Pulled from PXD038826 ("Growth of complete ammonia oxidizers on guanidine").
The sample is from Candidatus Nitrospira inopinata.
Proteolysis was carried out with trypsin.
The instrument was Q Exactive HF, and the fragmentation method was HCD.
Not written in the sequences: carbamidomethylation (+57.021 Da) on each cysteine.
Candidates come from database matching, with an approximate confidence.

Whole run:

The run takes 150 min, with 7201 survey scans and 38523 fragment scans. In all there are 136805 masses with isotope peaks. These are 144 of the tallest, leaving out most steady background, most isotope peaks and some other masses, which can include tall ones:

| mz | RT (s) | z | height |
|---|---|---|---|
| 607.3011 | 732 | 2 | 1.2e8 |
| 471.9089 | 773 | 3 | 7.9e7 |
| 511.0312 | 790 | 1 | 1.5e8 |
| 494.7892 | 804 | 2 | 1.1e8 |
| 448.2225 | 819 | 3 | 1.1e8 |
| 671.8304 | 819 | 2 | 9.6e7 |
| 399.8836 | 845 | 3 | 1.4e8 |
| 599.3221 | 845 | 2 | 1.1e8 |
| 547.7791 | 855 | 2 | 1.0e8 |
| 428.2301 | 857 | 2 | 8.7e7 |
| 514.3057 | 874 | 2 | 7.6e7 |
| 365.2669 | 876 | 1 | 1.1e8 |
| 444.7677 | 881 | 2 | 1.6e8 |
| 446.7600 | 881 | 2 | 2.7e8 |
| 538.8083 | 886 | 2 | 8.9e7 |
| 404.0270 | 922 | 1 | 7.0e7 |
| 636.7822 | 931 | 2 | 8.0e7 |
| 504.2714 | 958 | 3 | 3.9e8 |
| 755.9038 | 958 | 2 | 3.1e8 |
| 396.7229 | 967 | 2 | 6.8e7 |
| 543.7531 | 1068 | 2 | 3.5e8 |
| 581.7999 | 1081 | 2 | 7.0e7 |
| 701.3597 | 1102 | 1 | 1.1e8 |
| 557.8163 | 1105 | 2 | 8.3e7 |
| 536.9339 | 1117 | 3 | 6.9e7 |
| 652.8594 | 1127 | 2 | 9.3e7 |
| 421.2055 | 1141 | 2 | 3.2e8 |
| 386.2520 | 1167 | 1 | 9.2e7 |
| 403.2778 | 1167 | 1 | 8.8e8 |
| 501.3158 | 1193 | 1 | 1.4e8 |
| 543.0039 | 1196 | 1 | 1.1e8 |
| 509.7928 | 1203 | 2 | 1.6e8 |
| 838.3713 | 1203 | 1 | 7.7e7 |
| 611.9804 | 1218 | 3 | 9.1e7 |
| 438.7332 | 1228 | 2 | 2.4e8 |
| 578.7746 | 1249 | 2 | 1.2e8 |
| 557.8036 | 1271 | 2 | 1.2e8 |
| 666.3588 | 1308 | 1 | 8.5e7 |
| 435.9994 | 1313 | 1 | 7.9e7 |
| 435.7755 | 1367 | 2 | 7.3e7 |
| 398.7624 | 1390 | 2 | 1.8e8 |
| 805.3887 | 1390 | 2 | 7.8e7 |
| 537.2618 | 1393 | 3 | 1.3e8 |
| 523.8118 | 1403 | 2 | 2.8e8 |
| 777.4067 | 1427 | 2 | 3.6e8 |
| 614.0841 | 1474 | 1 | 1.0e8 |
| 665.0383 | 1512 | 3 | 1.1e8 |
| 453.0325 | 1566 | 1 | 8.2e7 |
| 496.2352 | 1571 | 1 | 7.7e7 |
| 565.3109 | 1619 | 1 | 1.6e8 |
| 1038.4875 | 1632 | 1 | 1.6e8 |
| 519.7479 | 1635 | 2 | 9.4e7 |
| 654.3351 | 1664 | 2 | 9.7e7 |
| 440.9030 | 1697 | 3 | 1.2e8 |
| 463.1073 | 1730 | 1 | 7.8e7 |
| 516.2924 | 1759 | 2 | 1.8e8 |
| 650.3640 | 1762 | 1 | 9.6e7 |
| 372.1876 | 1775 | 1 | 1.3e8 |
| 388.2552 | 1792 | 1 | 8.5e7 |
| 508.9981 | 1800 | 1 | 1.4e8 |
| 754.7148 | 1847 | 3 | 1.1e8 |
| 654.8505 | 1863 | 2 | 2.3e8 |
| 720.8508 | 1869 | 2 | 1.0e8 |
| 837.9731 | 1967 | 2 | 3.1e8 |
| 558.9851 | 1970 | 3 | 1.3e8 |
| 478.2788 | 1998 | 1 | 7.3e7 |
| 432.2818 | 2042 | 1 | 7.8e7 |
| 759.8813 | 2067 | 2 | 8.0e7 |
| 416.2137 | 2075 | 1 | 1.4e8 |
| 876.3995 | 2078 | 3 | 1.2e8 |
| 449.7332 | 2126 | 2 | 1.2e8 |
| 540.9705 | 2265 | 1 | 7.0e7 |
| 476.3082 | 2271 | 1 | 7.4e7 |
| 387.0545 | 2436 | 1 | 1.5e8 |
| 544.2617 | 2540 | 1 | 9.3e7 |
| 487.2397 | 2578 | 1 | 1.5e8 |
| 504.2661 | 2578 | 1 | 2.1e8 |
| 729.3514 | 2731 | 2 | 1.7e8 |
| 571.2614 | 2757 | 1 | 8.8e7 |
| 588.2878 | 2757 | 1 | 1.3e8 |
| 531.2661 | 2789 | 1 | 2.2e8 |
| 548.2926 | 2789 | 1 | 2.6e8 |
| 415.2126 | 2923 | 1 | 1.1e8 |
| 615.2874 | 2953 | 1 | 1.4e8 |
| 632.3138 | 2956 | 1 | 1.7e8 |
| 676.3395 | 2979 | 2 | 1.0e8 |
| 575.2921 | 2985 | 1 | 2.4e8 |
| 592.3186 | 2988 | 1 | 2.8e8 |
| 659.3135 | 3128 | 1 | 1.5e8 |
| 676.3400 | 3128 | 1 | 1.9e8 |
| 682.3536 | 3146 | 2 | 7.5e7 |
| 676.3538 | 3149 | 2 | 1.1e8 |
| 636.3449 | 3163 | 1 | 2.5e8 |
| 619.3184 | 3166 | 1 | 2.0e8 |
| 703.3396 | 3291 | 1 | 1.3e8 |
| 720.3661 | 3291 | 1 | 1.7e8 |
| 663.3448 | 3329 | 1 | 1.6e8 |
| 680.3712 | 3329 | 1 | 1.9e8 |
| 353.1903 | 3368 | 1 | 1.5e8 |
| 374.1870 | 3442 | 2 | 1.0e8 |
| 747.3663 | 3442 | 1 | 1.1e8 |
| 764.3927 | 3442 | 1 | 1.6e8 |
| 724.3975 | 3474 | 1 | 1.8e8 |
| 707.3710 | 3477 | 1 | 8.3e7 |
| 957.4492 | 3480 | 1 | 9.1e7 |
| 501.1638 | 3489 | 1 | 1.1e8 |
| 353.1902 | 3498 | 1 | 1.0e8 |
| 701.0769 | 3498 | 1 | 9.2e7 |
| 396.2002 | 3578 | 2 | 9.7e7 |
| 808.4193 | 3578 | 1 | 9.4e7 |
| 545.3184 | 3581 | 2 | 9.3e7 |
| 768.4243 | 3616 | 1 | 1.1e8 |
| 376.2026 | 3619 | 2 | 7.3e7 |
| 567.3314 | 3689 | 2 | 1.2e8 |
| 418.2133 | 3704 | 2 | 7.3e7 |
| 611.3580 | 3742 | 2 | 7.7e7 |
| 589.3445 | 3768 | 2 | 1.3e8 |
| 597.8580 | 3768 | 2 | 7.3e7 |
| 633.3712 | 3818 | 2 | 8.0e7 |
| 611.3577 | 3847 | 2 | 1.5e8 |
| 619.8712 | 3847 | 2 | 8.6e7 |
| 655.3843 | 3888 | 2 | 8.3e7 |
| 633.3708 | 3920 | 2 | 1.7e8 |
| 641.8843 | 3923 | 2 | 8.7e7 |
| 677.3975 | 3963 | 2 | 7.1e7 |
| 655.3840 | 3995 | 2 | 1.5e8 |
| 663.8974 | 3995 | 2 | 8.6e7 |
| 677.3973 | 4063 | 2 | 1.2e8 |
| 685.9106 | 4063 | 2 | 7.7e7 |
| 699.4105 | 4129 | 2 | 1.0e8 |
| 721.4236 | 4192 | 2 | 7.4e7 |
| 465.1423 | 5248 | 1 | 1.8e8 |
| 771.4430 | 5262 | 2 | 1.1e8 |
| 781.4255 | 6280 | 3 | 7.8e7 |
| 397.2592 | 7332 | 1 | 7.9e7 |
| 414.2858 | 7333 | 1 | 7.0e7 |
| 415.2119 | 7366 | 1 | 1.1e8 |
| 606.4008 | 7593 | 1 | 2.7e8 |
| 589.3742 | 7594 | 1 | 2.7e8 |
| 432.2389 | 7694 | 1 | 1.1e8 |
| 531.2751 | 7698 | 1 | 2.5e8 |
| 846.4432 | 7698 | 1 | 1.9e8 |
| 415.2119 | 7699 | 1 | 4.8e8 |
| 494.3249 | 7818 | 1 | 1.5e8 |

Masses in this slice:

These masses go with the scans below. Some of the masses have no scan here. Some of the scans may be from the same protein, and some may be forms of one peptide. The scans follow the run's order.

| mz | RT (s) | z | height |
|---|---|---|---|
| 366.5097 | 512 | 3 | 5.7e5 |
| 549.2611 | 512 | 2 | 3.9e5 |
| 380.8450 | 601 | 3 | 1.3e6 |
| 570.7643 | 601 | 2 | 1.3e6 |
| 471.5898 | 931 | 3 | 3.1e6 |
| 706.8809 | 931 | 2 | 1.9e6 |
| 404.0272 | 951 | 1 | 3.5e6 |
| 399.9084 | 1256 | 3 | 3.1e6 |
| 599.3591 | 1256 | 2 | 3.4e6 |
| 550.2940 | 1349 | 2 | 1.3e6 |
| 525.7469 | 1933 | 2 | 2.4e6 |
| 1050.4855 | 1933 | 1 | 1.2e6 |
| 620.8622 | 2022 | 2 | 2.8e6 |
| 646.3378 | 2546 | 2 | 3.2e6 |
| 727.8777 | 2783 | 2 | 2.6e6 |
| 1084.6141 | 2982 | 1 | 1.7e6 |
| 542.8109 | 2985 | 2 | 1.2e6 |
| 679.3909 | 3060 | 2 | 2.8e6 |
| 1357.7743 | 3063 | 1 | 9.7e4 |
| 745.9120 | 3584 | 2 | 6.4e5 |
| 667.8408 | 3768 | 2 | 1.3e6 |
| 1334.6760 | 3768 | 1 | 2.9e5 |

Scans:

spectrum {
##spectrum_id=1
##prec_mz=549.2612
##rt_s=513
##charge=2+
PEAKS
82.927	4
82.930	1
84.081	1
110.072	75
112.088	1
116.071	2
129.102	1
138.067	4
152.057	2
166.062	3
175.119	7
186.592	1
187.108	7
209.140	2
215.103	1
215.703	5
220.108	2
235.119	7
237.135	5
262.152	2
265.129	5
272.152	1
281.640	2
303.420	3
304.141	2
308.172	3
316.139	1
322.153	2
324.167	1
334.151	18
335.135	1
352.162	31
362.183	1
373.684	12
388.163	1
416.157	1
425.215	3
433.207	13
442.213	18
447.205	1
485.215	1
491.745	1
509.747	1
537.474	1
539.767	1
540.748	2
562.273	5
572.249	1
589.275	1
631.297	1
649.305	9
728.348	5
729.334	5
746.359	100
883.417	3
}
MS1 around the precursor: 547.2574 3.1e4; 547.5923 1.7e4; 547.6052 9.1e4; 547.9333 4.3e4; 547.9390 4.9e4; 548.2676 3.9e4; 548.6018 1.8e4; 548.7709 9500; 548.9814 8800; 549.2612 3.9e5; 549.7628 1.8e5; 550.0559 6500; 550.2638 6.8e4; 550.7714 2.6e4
Top candidate: DVHPSHYSR (99%)
Protein: DNA-directed RNA polymerase subunit beta (rpoB, A0A0S4KTQ2, Candidatus Nitrospira)
Peaks accounted for:
imm H: 110.072
imm R-NH3: 112.088
y1+: 175.119
a2+: 187.108
internal VH-CO: 209.140
b2+: 215.103
internal HP: 235.119
internal VH: 237.135
y2+: 262.152
y4++: 281.640
internal HPS-H2O: 304.141
internal HPS: 322.153
a3+: 324.167
b3-H2O+: 334.151
b3+: 352.162
y6++: 373.684
internal SHY: 388.163
y3+: 425.215
y7-H2O++: 433.207
y7++: 442.213
internal PSHY: 485.215
y8++: 491.745
parent-NH3++: 540.748
y4+: 562.273
internal PSHYS: 572.249
y5-H2O+: 631.297
y5+: 649.305
y6-H2O+: 728.348
y6-NH3+: 729.334
y6+: 746.359
y7+: 883.417

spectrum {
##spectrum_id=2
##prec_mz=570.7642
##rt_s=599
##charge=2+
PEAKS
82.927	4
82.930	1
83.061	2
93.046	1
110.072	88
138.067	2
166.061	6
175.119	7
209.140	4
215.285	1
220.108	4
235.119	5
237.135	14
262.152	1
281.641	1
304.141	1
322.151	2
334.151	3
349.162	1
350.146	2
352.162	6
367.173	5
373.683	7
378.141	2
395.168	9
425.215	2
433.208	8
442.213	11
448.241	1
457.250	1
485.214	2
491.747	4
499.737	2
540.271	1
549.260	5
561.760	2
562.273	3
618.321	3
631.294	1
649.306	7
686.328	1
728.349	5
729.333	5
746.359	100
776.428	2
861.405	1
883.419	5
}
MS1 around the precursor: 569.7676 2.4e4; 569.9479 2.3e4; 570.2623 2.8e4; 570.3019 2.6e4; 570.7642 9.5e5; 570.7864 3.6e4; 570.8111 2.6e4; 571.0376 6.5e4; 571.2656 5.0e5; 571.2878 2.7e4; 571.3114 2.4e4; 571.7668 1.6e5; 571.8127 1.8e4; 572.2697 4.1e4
Compared with scan 1, this peptide measures about 43.01 Da heavier. The peaks in common include scan 1's y4+, y4++, y5+, y6+, y6++, y7+, y7++ and y8++. Shifted by that mass: that scan's b3+ to 395.168.
Top candidate: (carb)-DVHPSHYSR (85%)
Protein: DNA-directed RNA polymerase subunit beta (rpoB, A0A0S4KTQ2, Candidatus Nitrospira)
Peaks accounted for:
imm H: 110.072
y1+: 175.119
internal VH-CO: 209.140
internal HP: 235.119
internal VH: 237.135
y2+: 262.152
y4++: 281.641
internal HPS-H2O: 304.141
internal HPS: 322.151
a3+: 367.173
y6++: 373.683
b3+: 395.168
y3+: 425.215
y7-H2O++: 433.208
y7++: 442.213
internal PSHY: 485.214
y8++: 491.747
parent-H2O++: 561.760
y4+: 562.273
y5-H2O+: 631.294
y5+: 649.306
y6-H2O+: 728.349
y6-NH3+: 729.333
y6+: 746.359
y7+: 883.419

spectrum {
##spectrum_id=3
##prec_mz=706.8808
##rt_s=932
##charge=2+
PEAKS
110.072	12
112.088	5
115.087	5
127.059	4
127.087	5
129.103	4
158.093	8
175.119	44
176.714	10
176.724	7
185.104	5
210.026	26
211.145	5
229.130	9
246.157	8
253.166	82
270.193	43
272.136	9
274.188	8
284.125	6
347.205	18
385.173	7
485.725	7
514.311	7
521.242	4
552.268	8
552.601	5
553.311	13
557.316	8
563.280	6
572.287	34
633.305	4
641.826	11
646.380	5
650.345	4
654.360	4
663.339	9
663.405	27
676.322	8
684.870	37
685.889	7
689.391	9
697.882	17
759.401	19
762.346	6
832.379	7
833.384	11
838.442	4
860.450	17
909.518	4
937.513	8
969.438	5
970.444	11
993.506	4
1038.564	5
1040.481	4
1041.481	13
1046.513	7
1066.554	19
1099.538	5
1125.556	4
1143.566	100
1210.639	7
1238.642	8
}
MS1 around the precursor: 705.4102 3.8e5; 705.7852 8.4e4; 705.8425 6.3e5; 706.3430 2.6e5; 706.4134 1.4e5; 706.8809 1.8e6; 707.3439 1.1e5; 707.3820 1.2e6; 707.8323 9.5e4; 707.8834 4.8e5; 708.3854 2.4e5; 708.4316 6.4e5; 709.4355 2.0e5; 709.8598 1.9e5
Top candidate: LRPGETPSVETAR (99%)
Protein: DNA-directed RNA polymerase subunit beta (rpoB, A0A0S4KTQ2, Candidatus Nitrospira)
Peaks accounted for:
imm R-NH3: 112.088
y1-NH3+: 158.093
y1+: 175.119
y2-NH3+: 229.130
y2+: 246.157
b2-NH3+: 253.166
b2+: 270.193
internal PGE: 284.125
y3+: 347.205
internal PGET: 385.173
b5+: 553.311
y11-H2O++: 563.280
y11++: 572.287
y12-NH3++: 641.826
b6+: 654.360
y7+: 759.401
b8+: 838.442
y8+: 860.450
a9+: 909.518
b9+: 937.513
a10+: 1038.564
y10+: 1046.513
b10+: 1066.554
y11-H2O+: 1125.556
y11+: 1143.566
a12+: 1210.639
b12+: 1238.642

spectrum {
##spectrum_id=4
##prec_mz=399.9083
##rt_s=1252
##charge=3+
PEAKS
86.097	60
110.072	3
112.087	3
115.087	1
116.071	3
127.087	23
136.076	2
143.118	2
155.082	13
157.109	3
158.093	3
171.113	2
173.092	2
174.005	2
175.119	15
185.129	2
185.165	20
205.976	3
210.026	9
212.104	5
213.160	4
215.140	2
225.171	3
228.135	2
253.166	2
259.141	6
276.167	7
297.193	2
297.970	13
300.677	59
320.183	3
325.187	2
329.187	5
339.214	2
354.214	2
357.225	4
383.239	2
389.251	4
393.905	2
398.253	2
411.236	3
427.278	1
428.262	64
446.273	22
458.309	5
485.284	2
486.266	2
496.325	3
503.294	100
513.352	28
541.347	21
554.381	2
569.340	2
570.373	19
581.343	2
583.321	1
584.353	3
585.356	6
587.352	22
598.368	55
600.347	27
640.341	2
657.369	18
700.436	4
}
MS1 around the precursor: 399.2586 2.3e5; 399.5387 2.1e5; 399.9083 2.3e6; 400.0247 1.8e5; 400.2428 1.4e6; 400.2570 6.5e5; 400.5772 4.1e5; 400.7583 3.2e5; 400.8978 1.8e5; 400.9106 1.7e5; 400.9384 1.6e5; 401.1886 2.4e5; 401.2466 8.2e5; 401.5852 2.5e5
Top candidate: RLSALGPGGLTR (99%)
Protein: DNA-directed RNA polymerase subunit beta (rpoB, A0A0S4KTQ2, Candidatus Nitrospira)
Peaks accounted for:
imm L/I: 86.097
imm R-NH3: 112.087
b2-NH3++: 127.087
internal LG-CO: 143.118
internal GP: 155.082
y1-H2O+: 157.109
y1-NH3+: 158.093
internal LG: 171.113
y1+: 175.119
internal AL: 185.129
internal GPG: 212.104
internal LT: 215.140
internal GGL: 228.135
b2-NH3+: 253.166
y2-NH3+: 259.141
y2+: 276.167
y6++: 300.677
y7-H2O++: 320.183
internal LGPG: 325.187
y7++: 329.187
b3-H2O+: 339.214
b3+: 357.225
y3+: 389.251
parent-H2O+++: 393.905
b4-NH3+: 411.236
b4+: 428.262
y4+: 446.273
y5-H2O+: 485.284
y5-NH3+: 486.266
y5+: 503.294
a5+: 513.352
b5+: 541.347
a6+: 570.373
b6-NH3+: 581.343
y6-NH3+: 583.321
b6+: 598.368
y6+: 600.347
y7-NH3+: 640.341
y7+: 657.369

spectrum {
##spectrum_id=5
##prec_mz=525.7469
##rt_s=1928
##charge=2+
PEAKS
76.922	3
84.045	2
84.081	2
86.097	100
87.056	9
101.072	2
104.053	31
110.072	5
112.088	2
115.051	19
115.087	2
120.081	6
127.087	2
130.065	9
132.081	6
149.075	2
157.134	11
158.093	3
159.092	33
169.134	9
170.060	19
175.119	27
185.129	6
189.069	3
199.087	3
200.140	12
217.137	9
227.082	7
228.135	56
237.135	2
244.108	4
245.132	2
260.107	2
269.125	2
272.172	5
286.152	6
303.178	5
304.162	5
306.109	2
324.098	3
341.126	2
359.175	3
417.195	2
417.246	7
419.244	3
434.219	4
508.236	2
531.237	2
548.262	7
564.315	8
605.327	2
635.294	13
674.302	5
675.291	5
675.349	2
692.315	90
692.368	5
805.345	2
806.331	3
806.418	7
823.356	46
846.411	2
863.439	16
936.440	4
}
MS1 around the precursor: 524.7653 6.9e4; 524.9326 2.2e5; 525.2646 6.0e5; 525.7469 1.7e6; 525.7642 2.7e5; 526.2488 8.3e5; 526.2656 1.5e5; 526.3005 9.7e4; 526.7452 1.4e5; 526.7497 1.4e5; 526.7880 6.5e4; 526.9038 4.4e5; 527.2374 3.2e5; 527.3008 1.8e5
Top candidate: (carb)-ALMGSNMQR (85%)
Protein: DNA-directed RNA polymerase subunit beta (rpoB, A0A0S4KTQ2, Candidatus Nitrospira)
Peaks accounted for:
imm Q-NH3: 84.045
imm L/I: 86.097
a1+: 87.056
imm Q: 101.072
imm M: 104.053
imm R-NH3: 112.088
b1+: 115.051
y1-NH3+: 158.093
y1+: 175.119
internal MG: 189.069
a2+: 200.140
internal LM-CO: 217.137
b2+: 228.135
internal LM: 245.132
internal MQ: 260.107
y2-NH3+: 286.152
y2+: 303.178
b3+: 359.175
y3-NH3+: 417.195
y3+: 434.219
y4-NH3+: 531.237
y4+: 548.262
y5+: 635.294
y6-H2O+: 674.302
y6-NH3+: 675.291
y6+: 692.315
y7-H2O+: 805.345
y7-NH3+: 806.331
y7+: 823.356
y8+: 936.440

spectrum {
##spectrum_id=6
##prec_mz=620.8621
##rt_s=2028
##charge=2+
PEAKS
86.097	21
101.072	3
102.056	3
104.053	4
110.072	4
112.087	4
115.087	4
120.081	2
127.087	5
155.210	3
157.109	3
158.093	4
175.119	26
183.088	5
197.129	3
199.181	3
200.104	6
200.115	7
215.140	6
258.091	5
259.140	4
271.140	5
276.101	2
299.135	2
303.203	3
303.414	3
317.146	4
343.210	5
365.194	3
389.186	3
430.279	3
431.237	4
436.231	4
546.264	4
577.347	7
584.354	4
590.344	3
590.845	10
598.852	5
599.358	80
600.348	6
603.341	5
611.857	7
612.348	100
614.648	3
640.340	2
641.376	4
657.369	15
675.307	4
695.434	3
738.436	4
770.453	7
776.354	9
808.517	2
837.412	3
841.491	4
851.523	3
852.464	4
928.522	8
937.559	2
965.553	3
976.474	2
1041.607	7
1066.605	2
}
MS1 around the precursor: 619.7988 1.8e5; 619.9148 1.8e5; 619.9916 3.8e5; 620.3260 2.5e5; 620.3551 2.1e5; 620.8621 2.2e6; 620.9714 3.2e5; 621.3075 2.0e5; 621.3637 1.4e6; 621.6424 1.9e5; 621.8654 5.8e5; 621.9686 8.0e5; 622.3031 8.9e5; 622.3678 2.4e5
Compared with scan 4, the neutral mass is about 43.01 Da heavier. Recurring here: scan 4's y1+, y6+ and y7+. Shifted by that mass: scan 4's b5+ to 584.354, b6+ to 641.376.
Top candidate: (carb)-RLSALGPGGLTR (85%)
Protein: DNA-directed RNA polymerase subunit beta (rpoB, A0A0S4KTQ2, Candidatus Nitrospira)
Peaks accounted for:
imm L/I: 86.097
imm R-NH3: 112.087
y1-H2O+: 157.109
y1-NH3+: 158.093
y1+: 175.119
internal LT-H2O: 197.129
b1+: 200.115
internal LT: 215.140
y2-NH3+: 259.140
b5+: 584.354
y6+: 600.348
parent-H2O++: 611.857
parent-NH3++: 612.348
y7-NH3+: 640.340
b6+: 641.376
y7+: 657.369
y8+: 770.453
y9+: 841.491
b9+: 852.464
y10+: 928.522
a10+: 937.559
b10+: 965.553
y11+: 1041.607
b11+: 1066.605

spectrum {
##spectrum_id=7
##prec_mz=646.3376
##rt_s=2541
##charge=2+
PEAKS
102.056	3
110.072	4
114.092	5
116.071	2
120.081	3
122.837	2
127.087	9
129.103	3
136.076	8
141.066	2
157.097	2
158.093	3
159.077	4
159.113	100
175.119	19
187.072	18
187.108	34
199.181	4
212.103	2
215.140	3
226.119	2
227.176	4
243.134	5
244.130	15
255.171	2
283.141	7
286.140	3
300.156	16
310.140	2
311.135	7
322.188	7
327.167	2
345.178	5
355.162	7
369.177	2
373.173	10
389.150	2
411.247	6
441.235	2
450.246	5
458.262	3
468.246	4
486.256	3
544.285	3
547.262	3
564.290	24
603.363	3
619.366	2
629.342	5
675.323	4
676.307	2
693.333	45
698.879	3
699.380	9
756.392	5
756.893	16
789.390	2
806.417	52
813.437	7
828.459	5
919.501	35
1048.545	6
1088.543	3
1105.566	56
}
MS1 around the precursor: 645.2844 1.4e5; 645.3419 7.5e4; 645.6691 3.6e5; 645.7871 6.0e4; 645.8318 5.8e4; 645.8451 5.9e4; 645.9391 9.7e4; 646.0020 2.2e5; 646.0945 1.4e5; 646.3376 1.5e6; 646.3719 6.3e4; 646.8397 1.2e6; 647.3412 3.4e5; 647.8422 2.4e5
Top candidate: SVGELLENQFR (99%)
Protein: DNA-directed RNA polymerase subunit beta (rpoB, A0A0S4KTQ2, Candidatus Nitrospira)
Peaks accounted for:
imm E: 102.056
imm F: 120.081
internal VG-CO: 129.103
internal VG: 157.097
y1-NH3+: 158.093
internal GE-CO: 159.077
a2+: 159.113
y1+: 175.119
internal GE: 187.072
b2+: 187.108
internal LL-CO: 199.181
internal EL-CO: 215.140
b3-H2O+: 226.119
internal LL: 227.176
internal EL: 243.134
b3+: 244.130
internal VGE: 286.140
internal GEL: 300.156
y2+: 322.188
a4+: 345.178
b4-H2O+: 355.162
b4+: 373.173
y3+: 450.246
a5+: 458.262
b5-H2O+: 468.246
b5+: 486.256
y9-H2O++: 544.285
y4-NH3+: 547.262
y4+: 564.290
y5-H2O+: 675.323
y5-NH3+: 676.307
y5+: 693.333
y6-NH3+: 789.390
y6+: 806.417
y7+: 919.501
y8+: 1048.545
y9-NH3+: 1088.543
y9+: 1105.566

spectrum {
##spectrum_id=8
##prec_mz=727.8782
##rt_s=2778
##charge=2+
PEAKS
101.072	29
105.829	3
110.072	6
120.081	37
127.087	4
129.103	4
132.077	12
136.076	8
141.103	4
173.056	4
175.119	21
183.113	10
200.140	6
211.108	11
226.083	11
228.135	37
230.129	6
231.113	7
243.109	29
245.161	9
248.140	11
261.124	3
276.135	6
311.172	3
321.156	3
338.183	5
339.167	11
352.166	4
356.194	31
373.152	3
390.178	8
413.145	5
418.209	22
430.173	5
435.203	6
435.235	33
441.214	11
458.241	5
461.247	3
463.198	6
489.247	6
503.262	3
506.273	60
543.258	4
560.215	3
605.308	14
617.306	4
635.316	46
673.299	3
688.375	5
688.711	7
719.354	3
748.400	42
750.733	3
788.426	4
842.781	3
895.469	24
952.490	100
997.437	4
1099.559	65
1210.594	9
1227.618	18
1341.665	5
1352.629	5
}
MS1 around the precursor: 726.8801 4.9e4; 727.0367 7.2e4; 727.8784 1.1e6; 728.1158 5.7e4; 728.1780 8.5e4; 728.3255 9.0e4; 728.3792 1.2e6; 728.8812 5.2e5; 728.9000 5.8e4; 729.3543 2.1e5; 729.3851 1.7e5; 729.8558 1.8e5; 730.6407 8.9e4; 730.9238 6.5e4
Top candidate: INQFGFIEAPYR (99%)
Protein: DNA-directed RNA polymerase subunit beta (rpoB, A0A0S4KTQ2, Candidatus Nitrospira)
Peaks accounted for:
imm Q: 101.072
imm F: 120.081
imm Y: 136.076
y1+: 175.119
a2+: 200.140
b2-NH3+: 211.108
b2+: 228.135
internal NQ: 243.109
internal QF-CO: 248.140
internal PY: 261.124
internal QF: 276.135
y2-NH3+: 321.156
y2+: 338.183
b3-NH3+: 339.167
internal FGF: 352.166
b3+: 356.194
internal NQF: 390.178
y3-NH3+: 418.209
y3+: 435.235
y4-NH3+: 489.247
b4+: 503.262
y4+: 506.273
b5-NH3+: 543.258
y10-H2O++: 605.308
y5-H2O+: 617.306
y5+: 635.316
y6+: 748.400
y7+: 895.469
y8+: 952.490
y9+: 1099.559
y10-NH3+: 1210.594
y10+: 1227.618
y11+: 1341.665

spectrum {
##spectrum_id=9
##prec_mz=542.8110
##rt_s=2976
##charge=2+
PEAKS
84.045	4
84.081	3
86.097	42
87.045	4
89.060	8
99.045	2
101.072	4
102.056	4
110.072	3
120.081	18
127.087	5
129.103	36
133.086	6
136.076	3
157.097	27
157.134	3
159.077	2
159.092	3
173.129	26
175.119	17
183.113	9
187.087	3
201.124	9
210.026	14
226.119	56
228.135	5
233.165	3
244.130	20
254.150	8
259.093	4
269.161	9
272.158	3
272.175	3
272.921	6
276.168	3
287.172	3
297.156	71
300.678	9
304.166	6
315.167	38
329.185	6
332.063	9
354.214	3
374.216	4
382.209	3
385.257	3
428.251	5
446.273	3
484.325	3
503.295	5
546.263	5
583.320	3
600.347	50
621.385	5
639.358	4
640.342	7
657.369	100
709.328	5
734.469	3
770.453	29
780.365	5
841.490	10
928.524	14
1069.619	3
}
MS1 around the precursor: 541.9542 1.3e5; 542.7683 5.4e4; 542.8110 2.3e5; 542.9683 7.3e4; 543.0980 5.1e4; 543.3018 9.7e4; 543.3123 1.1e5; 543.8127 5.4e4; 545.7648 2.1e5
Compared with scan 6, the neutral mass is about 156.10 Da lighter. Shared peaks include that scan's y1+, y6+, y7+, y8+, y9+ and y10+. Moved by the same mass: that scan's b5+ to 428.251 (b4+ here).
Top candidate: (carb)-LSALGPGGLTR (90%)
Protein: DNA-directed RNA polymerase subunit beta (rpoB, A0A0S4KTQ2, Candidatus Nitrospira)
Peaks accounted for:
imm L/I: 86.097
a1+: 129.103
b1+: 157.097
internal SA: 159.077
y1+: 175.119
b2-H2O+: 226.119
internal GGL: 228.135
b2+: 244.130
y2+: 276.168
a3+: 287.172
b3-H2O+: 297.156
y6++: 300.678
b3+: 315.167
y7++: 329.185
b4+: 428.251
y4+: 446.273
y5+: 503.295
y6-NH3+: 583.320
y6+: 600.347
y7-NH3+: 640.342
y7+: 657.369
y8+: 770.453
y9+: 841.490
y10+: 928.524

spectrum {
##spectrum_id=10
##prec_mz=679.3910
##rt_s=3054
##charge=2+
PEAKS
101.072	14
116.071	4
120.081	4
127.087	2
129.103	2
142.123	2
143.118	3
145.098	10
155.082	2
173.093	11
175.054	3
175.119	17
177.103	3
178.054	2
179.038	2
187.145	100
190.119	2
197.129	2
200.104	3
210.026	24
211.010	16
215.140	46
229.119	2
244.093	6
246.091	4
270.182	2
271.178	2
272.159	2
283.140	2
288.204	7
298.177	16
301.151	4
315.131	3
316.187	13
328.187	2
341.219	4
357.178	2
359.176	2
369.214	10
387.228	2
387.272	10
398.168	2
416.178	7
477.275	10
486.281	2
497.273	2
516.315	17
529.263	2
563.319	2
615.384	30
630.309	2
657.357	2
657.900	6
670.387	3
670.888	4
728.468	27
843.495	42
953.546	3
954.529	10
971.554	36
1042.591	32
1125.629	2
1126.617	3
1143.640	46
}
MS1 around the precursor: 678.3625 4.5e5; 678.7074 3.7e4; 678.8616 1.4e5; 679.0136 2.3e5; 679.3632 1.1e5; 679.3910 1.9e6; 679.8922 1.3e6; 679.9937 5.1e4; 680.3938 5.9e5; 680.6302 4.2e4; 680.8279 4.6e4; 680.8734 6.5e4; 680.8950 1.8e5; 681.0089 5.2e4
Top candidate: TLTAQDIVEVIR (99%)
Protein: DNA-directed RNA polymerase subunit beta (rpoB, A0A0S4KTQ2, Candidatus Nitrospira)
Peaks accounted for:
imm Q: 101.072
internal TA-CO: 145.098
internal TA-H2O: 155.082
internal TA: 173.093
y1+: 175.119
a2+: 187.145
b2-H2O+: 197.129
internal AQ: 200.104
b2+: 215.140
internal DI: 229.119
internal QD: 244.093
y2-NH3+: 271.178
internal TAQ-H2O: 283.140
y2+: 288.204
b3-H2O+: 298.177
internal TAQ: 301.151
internal AQD: 315.131
b3+: 316.187
internal DIV: 328.187
internal QDI: 357.178
b4-H2O+: 369.214
b4+: 387.228
y3+: 387.272
internal TAQD: 416.178
y8-H2O++: 477.275
y8++: 486.281
b5-H2O+: 497.273
y4+: 516.315
y10-H2O++: 563.319
y5+: 615.384
b6+: 630.309
parent-H2O++: 670.387
parent-H2O++ 13C: 670.888
y6+: 728.468
y7+: 843.495
y8-H2O+: 953.546
y8-NH3+: 954.529
y8+: 971.554
y9+: 1042.591
y10-H2O+: 1125.629
y10-NH3+: 1126.617
y10+: 1143.640

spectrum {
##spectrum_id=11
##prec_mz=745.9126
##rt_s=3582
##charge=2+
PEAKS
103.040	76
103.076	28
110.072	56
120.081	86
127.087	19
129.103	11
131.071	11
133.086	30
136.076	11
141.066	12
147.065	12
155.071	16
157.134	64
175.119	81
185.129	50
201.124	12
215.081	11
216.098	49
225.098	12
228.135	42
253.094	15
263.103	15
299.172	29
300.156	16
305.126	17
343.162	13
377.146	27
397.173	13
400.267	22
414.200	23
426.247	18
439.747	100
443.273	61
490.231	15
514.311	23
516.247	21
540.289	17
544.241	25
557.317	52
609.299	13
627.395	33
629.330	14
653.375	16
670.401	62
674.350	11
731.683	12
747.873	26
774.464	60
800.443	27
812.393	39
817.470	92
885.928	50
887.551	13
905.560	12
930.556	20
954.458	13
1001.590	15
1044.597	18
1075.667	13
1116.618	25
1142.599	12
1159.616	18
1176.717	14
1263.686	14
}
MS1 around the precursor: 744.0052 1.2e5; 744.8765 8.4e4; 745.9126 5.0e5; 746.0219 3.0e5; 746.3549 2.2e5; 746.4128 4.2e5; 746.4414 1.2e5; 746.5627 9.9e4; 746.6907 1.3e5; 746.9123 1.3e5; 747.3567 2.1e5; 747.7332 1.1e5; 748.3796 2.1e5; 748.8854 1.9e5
Top candidate: ALFDNLFLNPK(carb)R (90%)
Protein: DNA-directed RNA polymerase subunit beta (rpoB, A0A0S4KTQ2, Candidatus Nitrospira)
Peaks accounted for:
imm F: 120.081
a2+: 157.134
y1+: 175.119
b2+: 185.129
internal DNL: 343.162
internal FDN: 377.146
y3-NH3+: 426.247
y3+: 443.273
internal LFDN: 490.231
y4-NH3+: 540.289
b5-NH3+: 544.241
y4+: 557.317
y5-NH3+: 653.375
y5+: 670.401
b6+: 674.350
y6-NH3+: 800.443
y6+: 817.470
y7+: 930.556
y8+: 1044.597
y9-NH3+: 1142.599
y9+: 1159.616

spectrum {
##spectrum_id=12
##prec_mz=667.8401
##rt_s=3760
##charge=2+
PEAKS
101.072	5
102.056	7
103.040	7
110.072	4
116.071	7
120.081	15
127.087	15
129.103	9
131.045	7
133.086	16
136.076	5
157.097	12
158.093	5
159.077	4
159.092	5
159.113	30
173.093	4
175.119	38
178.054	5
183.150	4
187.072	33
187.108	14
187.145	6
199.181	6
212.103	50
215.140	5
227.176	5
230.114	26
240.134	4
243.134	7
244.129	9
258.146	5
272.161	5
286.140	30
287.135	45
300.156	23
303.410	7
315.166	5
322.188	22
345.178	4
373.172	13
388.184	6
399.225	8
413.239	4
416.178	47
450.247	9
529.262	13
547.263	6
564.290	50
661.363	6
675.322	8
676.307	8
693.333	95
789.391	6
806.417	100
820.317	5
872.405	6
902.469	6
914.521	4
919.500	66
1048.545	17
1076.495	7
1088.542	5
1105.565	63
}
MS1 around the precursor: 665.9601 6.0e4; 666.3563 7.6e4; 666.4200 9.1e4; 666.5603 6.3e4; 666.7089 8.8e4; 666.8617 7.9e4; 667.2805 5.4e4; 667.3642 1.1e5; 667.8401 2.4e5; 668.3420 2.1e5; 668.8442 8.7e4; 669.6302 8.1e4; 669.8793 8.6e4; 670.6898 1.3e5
Compared with scan 7, the neutral mass is about 43.01 Da heavier. Recurring here: that scan's y2+, y3+, y4+, y5+, y6+, y7+, y8+ and y9+. Shifted by that mass: scan 7's b2+ to 230.114, b3+ to 287.135, b4+ to 416.178, b5+ to 529.262.
Top candidate: (carb)-SVGELLENQFR (90%)
Protein: DNA-directed RNA polymerase subunit beta (rpoB, A0A0S4KTQ2, Candidatus Nitrospira)
Peaks accounted for:
imm Q: 101.072
imm E: 102.056
imm F: 120.081
internal VG-CO: 129.103
b1+: 131.045
internal VG: 157.097
y1-NH3+: 158.093
internal GE-CO: 159.077
y1+: 175.119
internal GE: 187.072
internal LL-CO: 199.181
b2-H2O+: 212.103
internal EL-CO: 215.140
internal LL: 227.176
b2+: 230.114
internal EL: 243.134
internal VGE: 286.140
b3+: 287.135
internal GEL: 300.156
y2+: 322.188
a4+: 388.184
internal VGEL: 399.225
internal GELL: 413.239
b4+: 416.178
y3+: 450.247
b5+: 529.262
y4-NH3+: 547.263
y4+: 564.290
y5-H2O+: 675.322
y5-NH3+: 676.307
y5+: 693.333
y6-NH3+: 789.391
y6+: 806.417
y7-NH3+: 902.469
y7+: 919.500
y8+: 1048.545
y9-NH3+: 1088.542
y9+: 1105.565

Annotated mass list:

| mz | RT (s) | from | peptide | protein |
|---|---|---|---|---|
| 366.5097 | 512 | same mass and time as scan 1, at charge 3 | DVHPSHYSR | rpoB |
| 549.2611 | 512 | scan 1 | DVHPSHYSR | rpoB |
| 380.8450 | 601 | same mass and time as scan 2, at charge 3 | (carb)-DVHPSHYSR | rpoB |
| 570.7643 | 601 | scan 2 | (carb)-DVHPSHYSR | rpoB |
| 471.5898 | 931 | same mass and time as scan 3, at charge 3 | LRPGETPSVETAR | rpoB |
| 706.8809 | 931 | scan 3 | LRPGETPSVETAR | rpoB |
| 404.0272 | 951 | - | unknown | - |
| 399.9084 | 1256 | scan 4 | RLSALGPGGLTR | rpoB |
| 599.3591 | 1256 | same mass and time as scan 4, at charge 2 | RLSALGPGGLTR | rpoB |
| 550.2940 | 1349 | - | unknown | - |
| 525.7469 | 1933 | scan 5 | (carb)-ALMGSNMQR | rpoB |
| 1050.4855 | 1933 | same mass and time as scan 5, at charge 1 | (carb)-ALMGSNMQR | rpoB |
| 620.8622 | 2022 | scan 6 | (carb)-RLSALGPGGLTR | rpoB |
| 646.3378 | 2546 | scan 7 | SVGELLENQFR | rpoB |
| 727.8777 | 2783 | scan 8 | INQFGFIEAPYR | rpoB |
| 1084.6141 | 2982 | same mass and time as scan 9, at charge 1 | (carb)-LSALGPGGLTR | rpoB |
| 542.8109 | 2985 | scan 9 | (carb)-LSALGPGGLTR | rpoB |
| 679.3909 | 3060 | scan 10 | TLTAQDIVEVIR | rpoB |
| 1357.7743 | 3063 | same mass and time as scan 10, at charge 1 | TLTAQDIVEVIR | rpoB |
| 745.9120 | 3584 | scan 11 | ALFDNLFLNPK(carb)R | rpoB |
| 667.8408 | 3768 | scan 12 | (carb)-SVGELLENQFR | rpoB |
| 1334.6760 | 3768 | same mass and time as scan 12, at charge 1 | (carb)-SVGELLENQFR | rpoB |

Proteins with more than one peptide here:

- Scans 1, 2, 3, 4, 5, 6, 7, 8, 9, 10, 11 and 12: 9 peptides of DNA-directed RNA polymerase subunit beta (rpoB, A0A0S4KTQ2, Candidatus Nitrospira). These scans cover residues 377-401, 426-437, 462-472, 536-547, 556-564, 588-599 and 686-694 of its 1318 residues.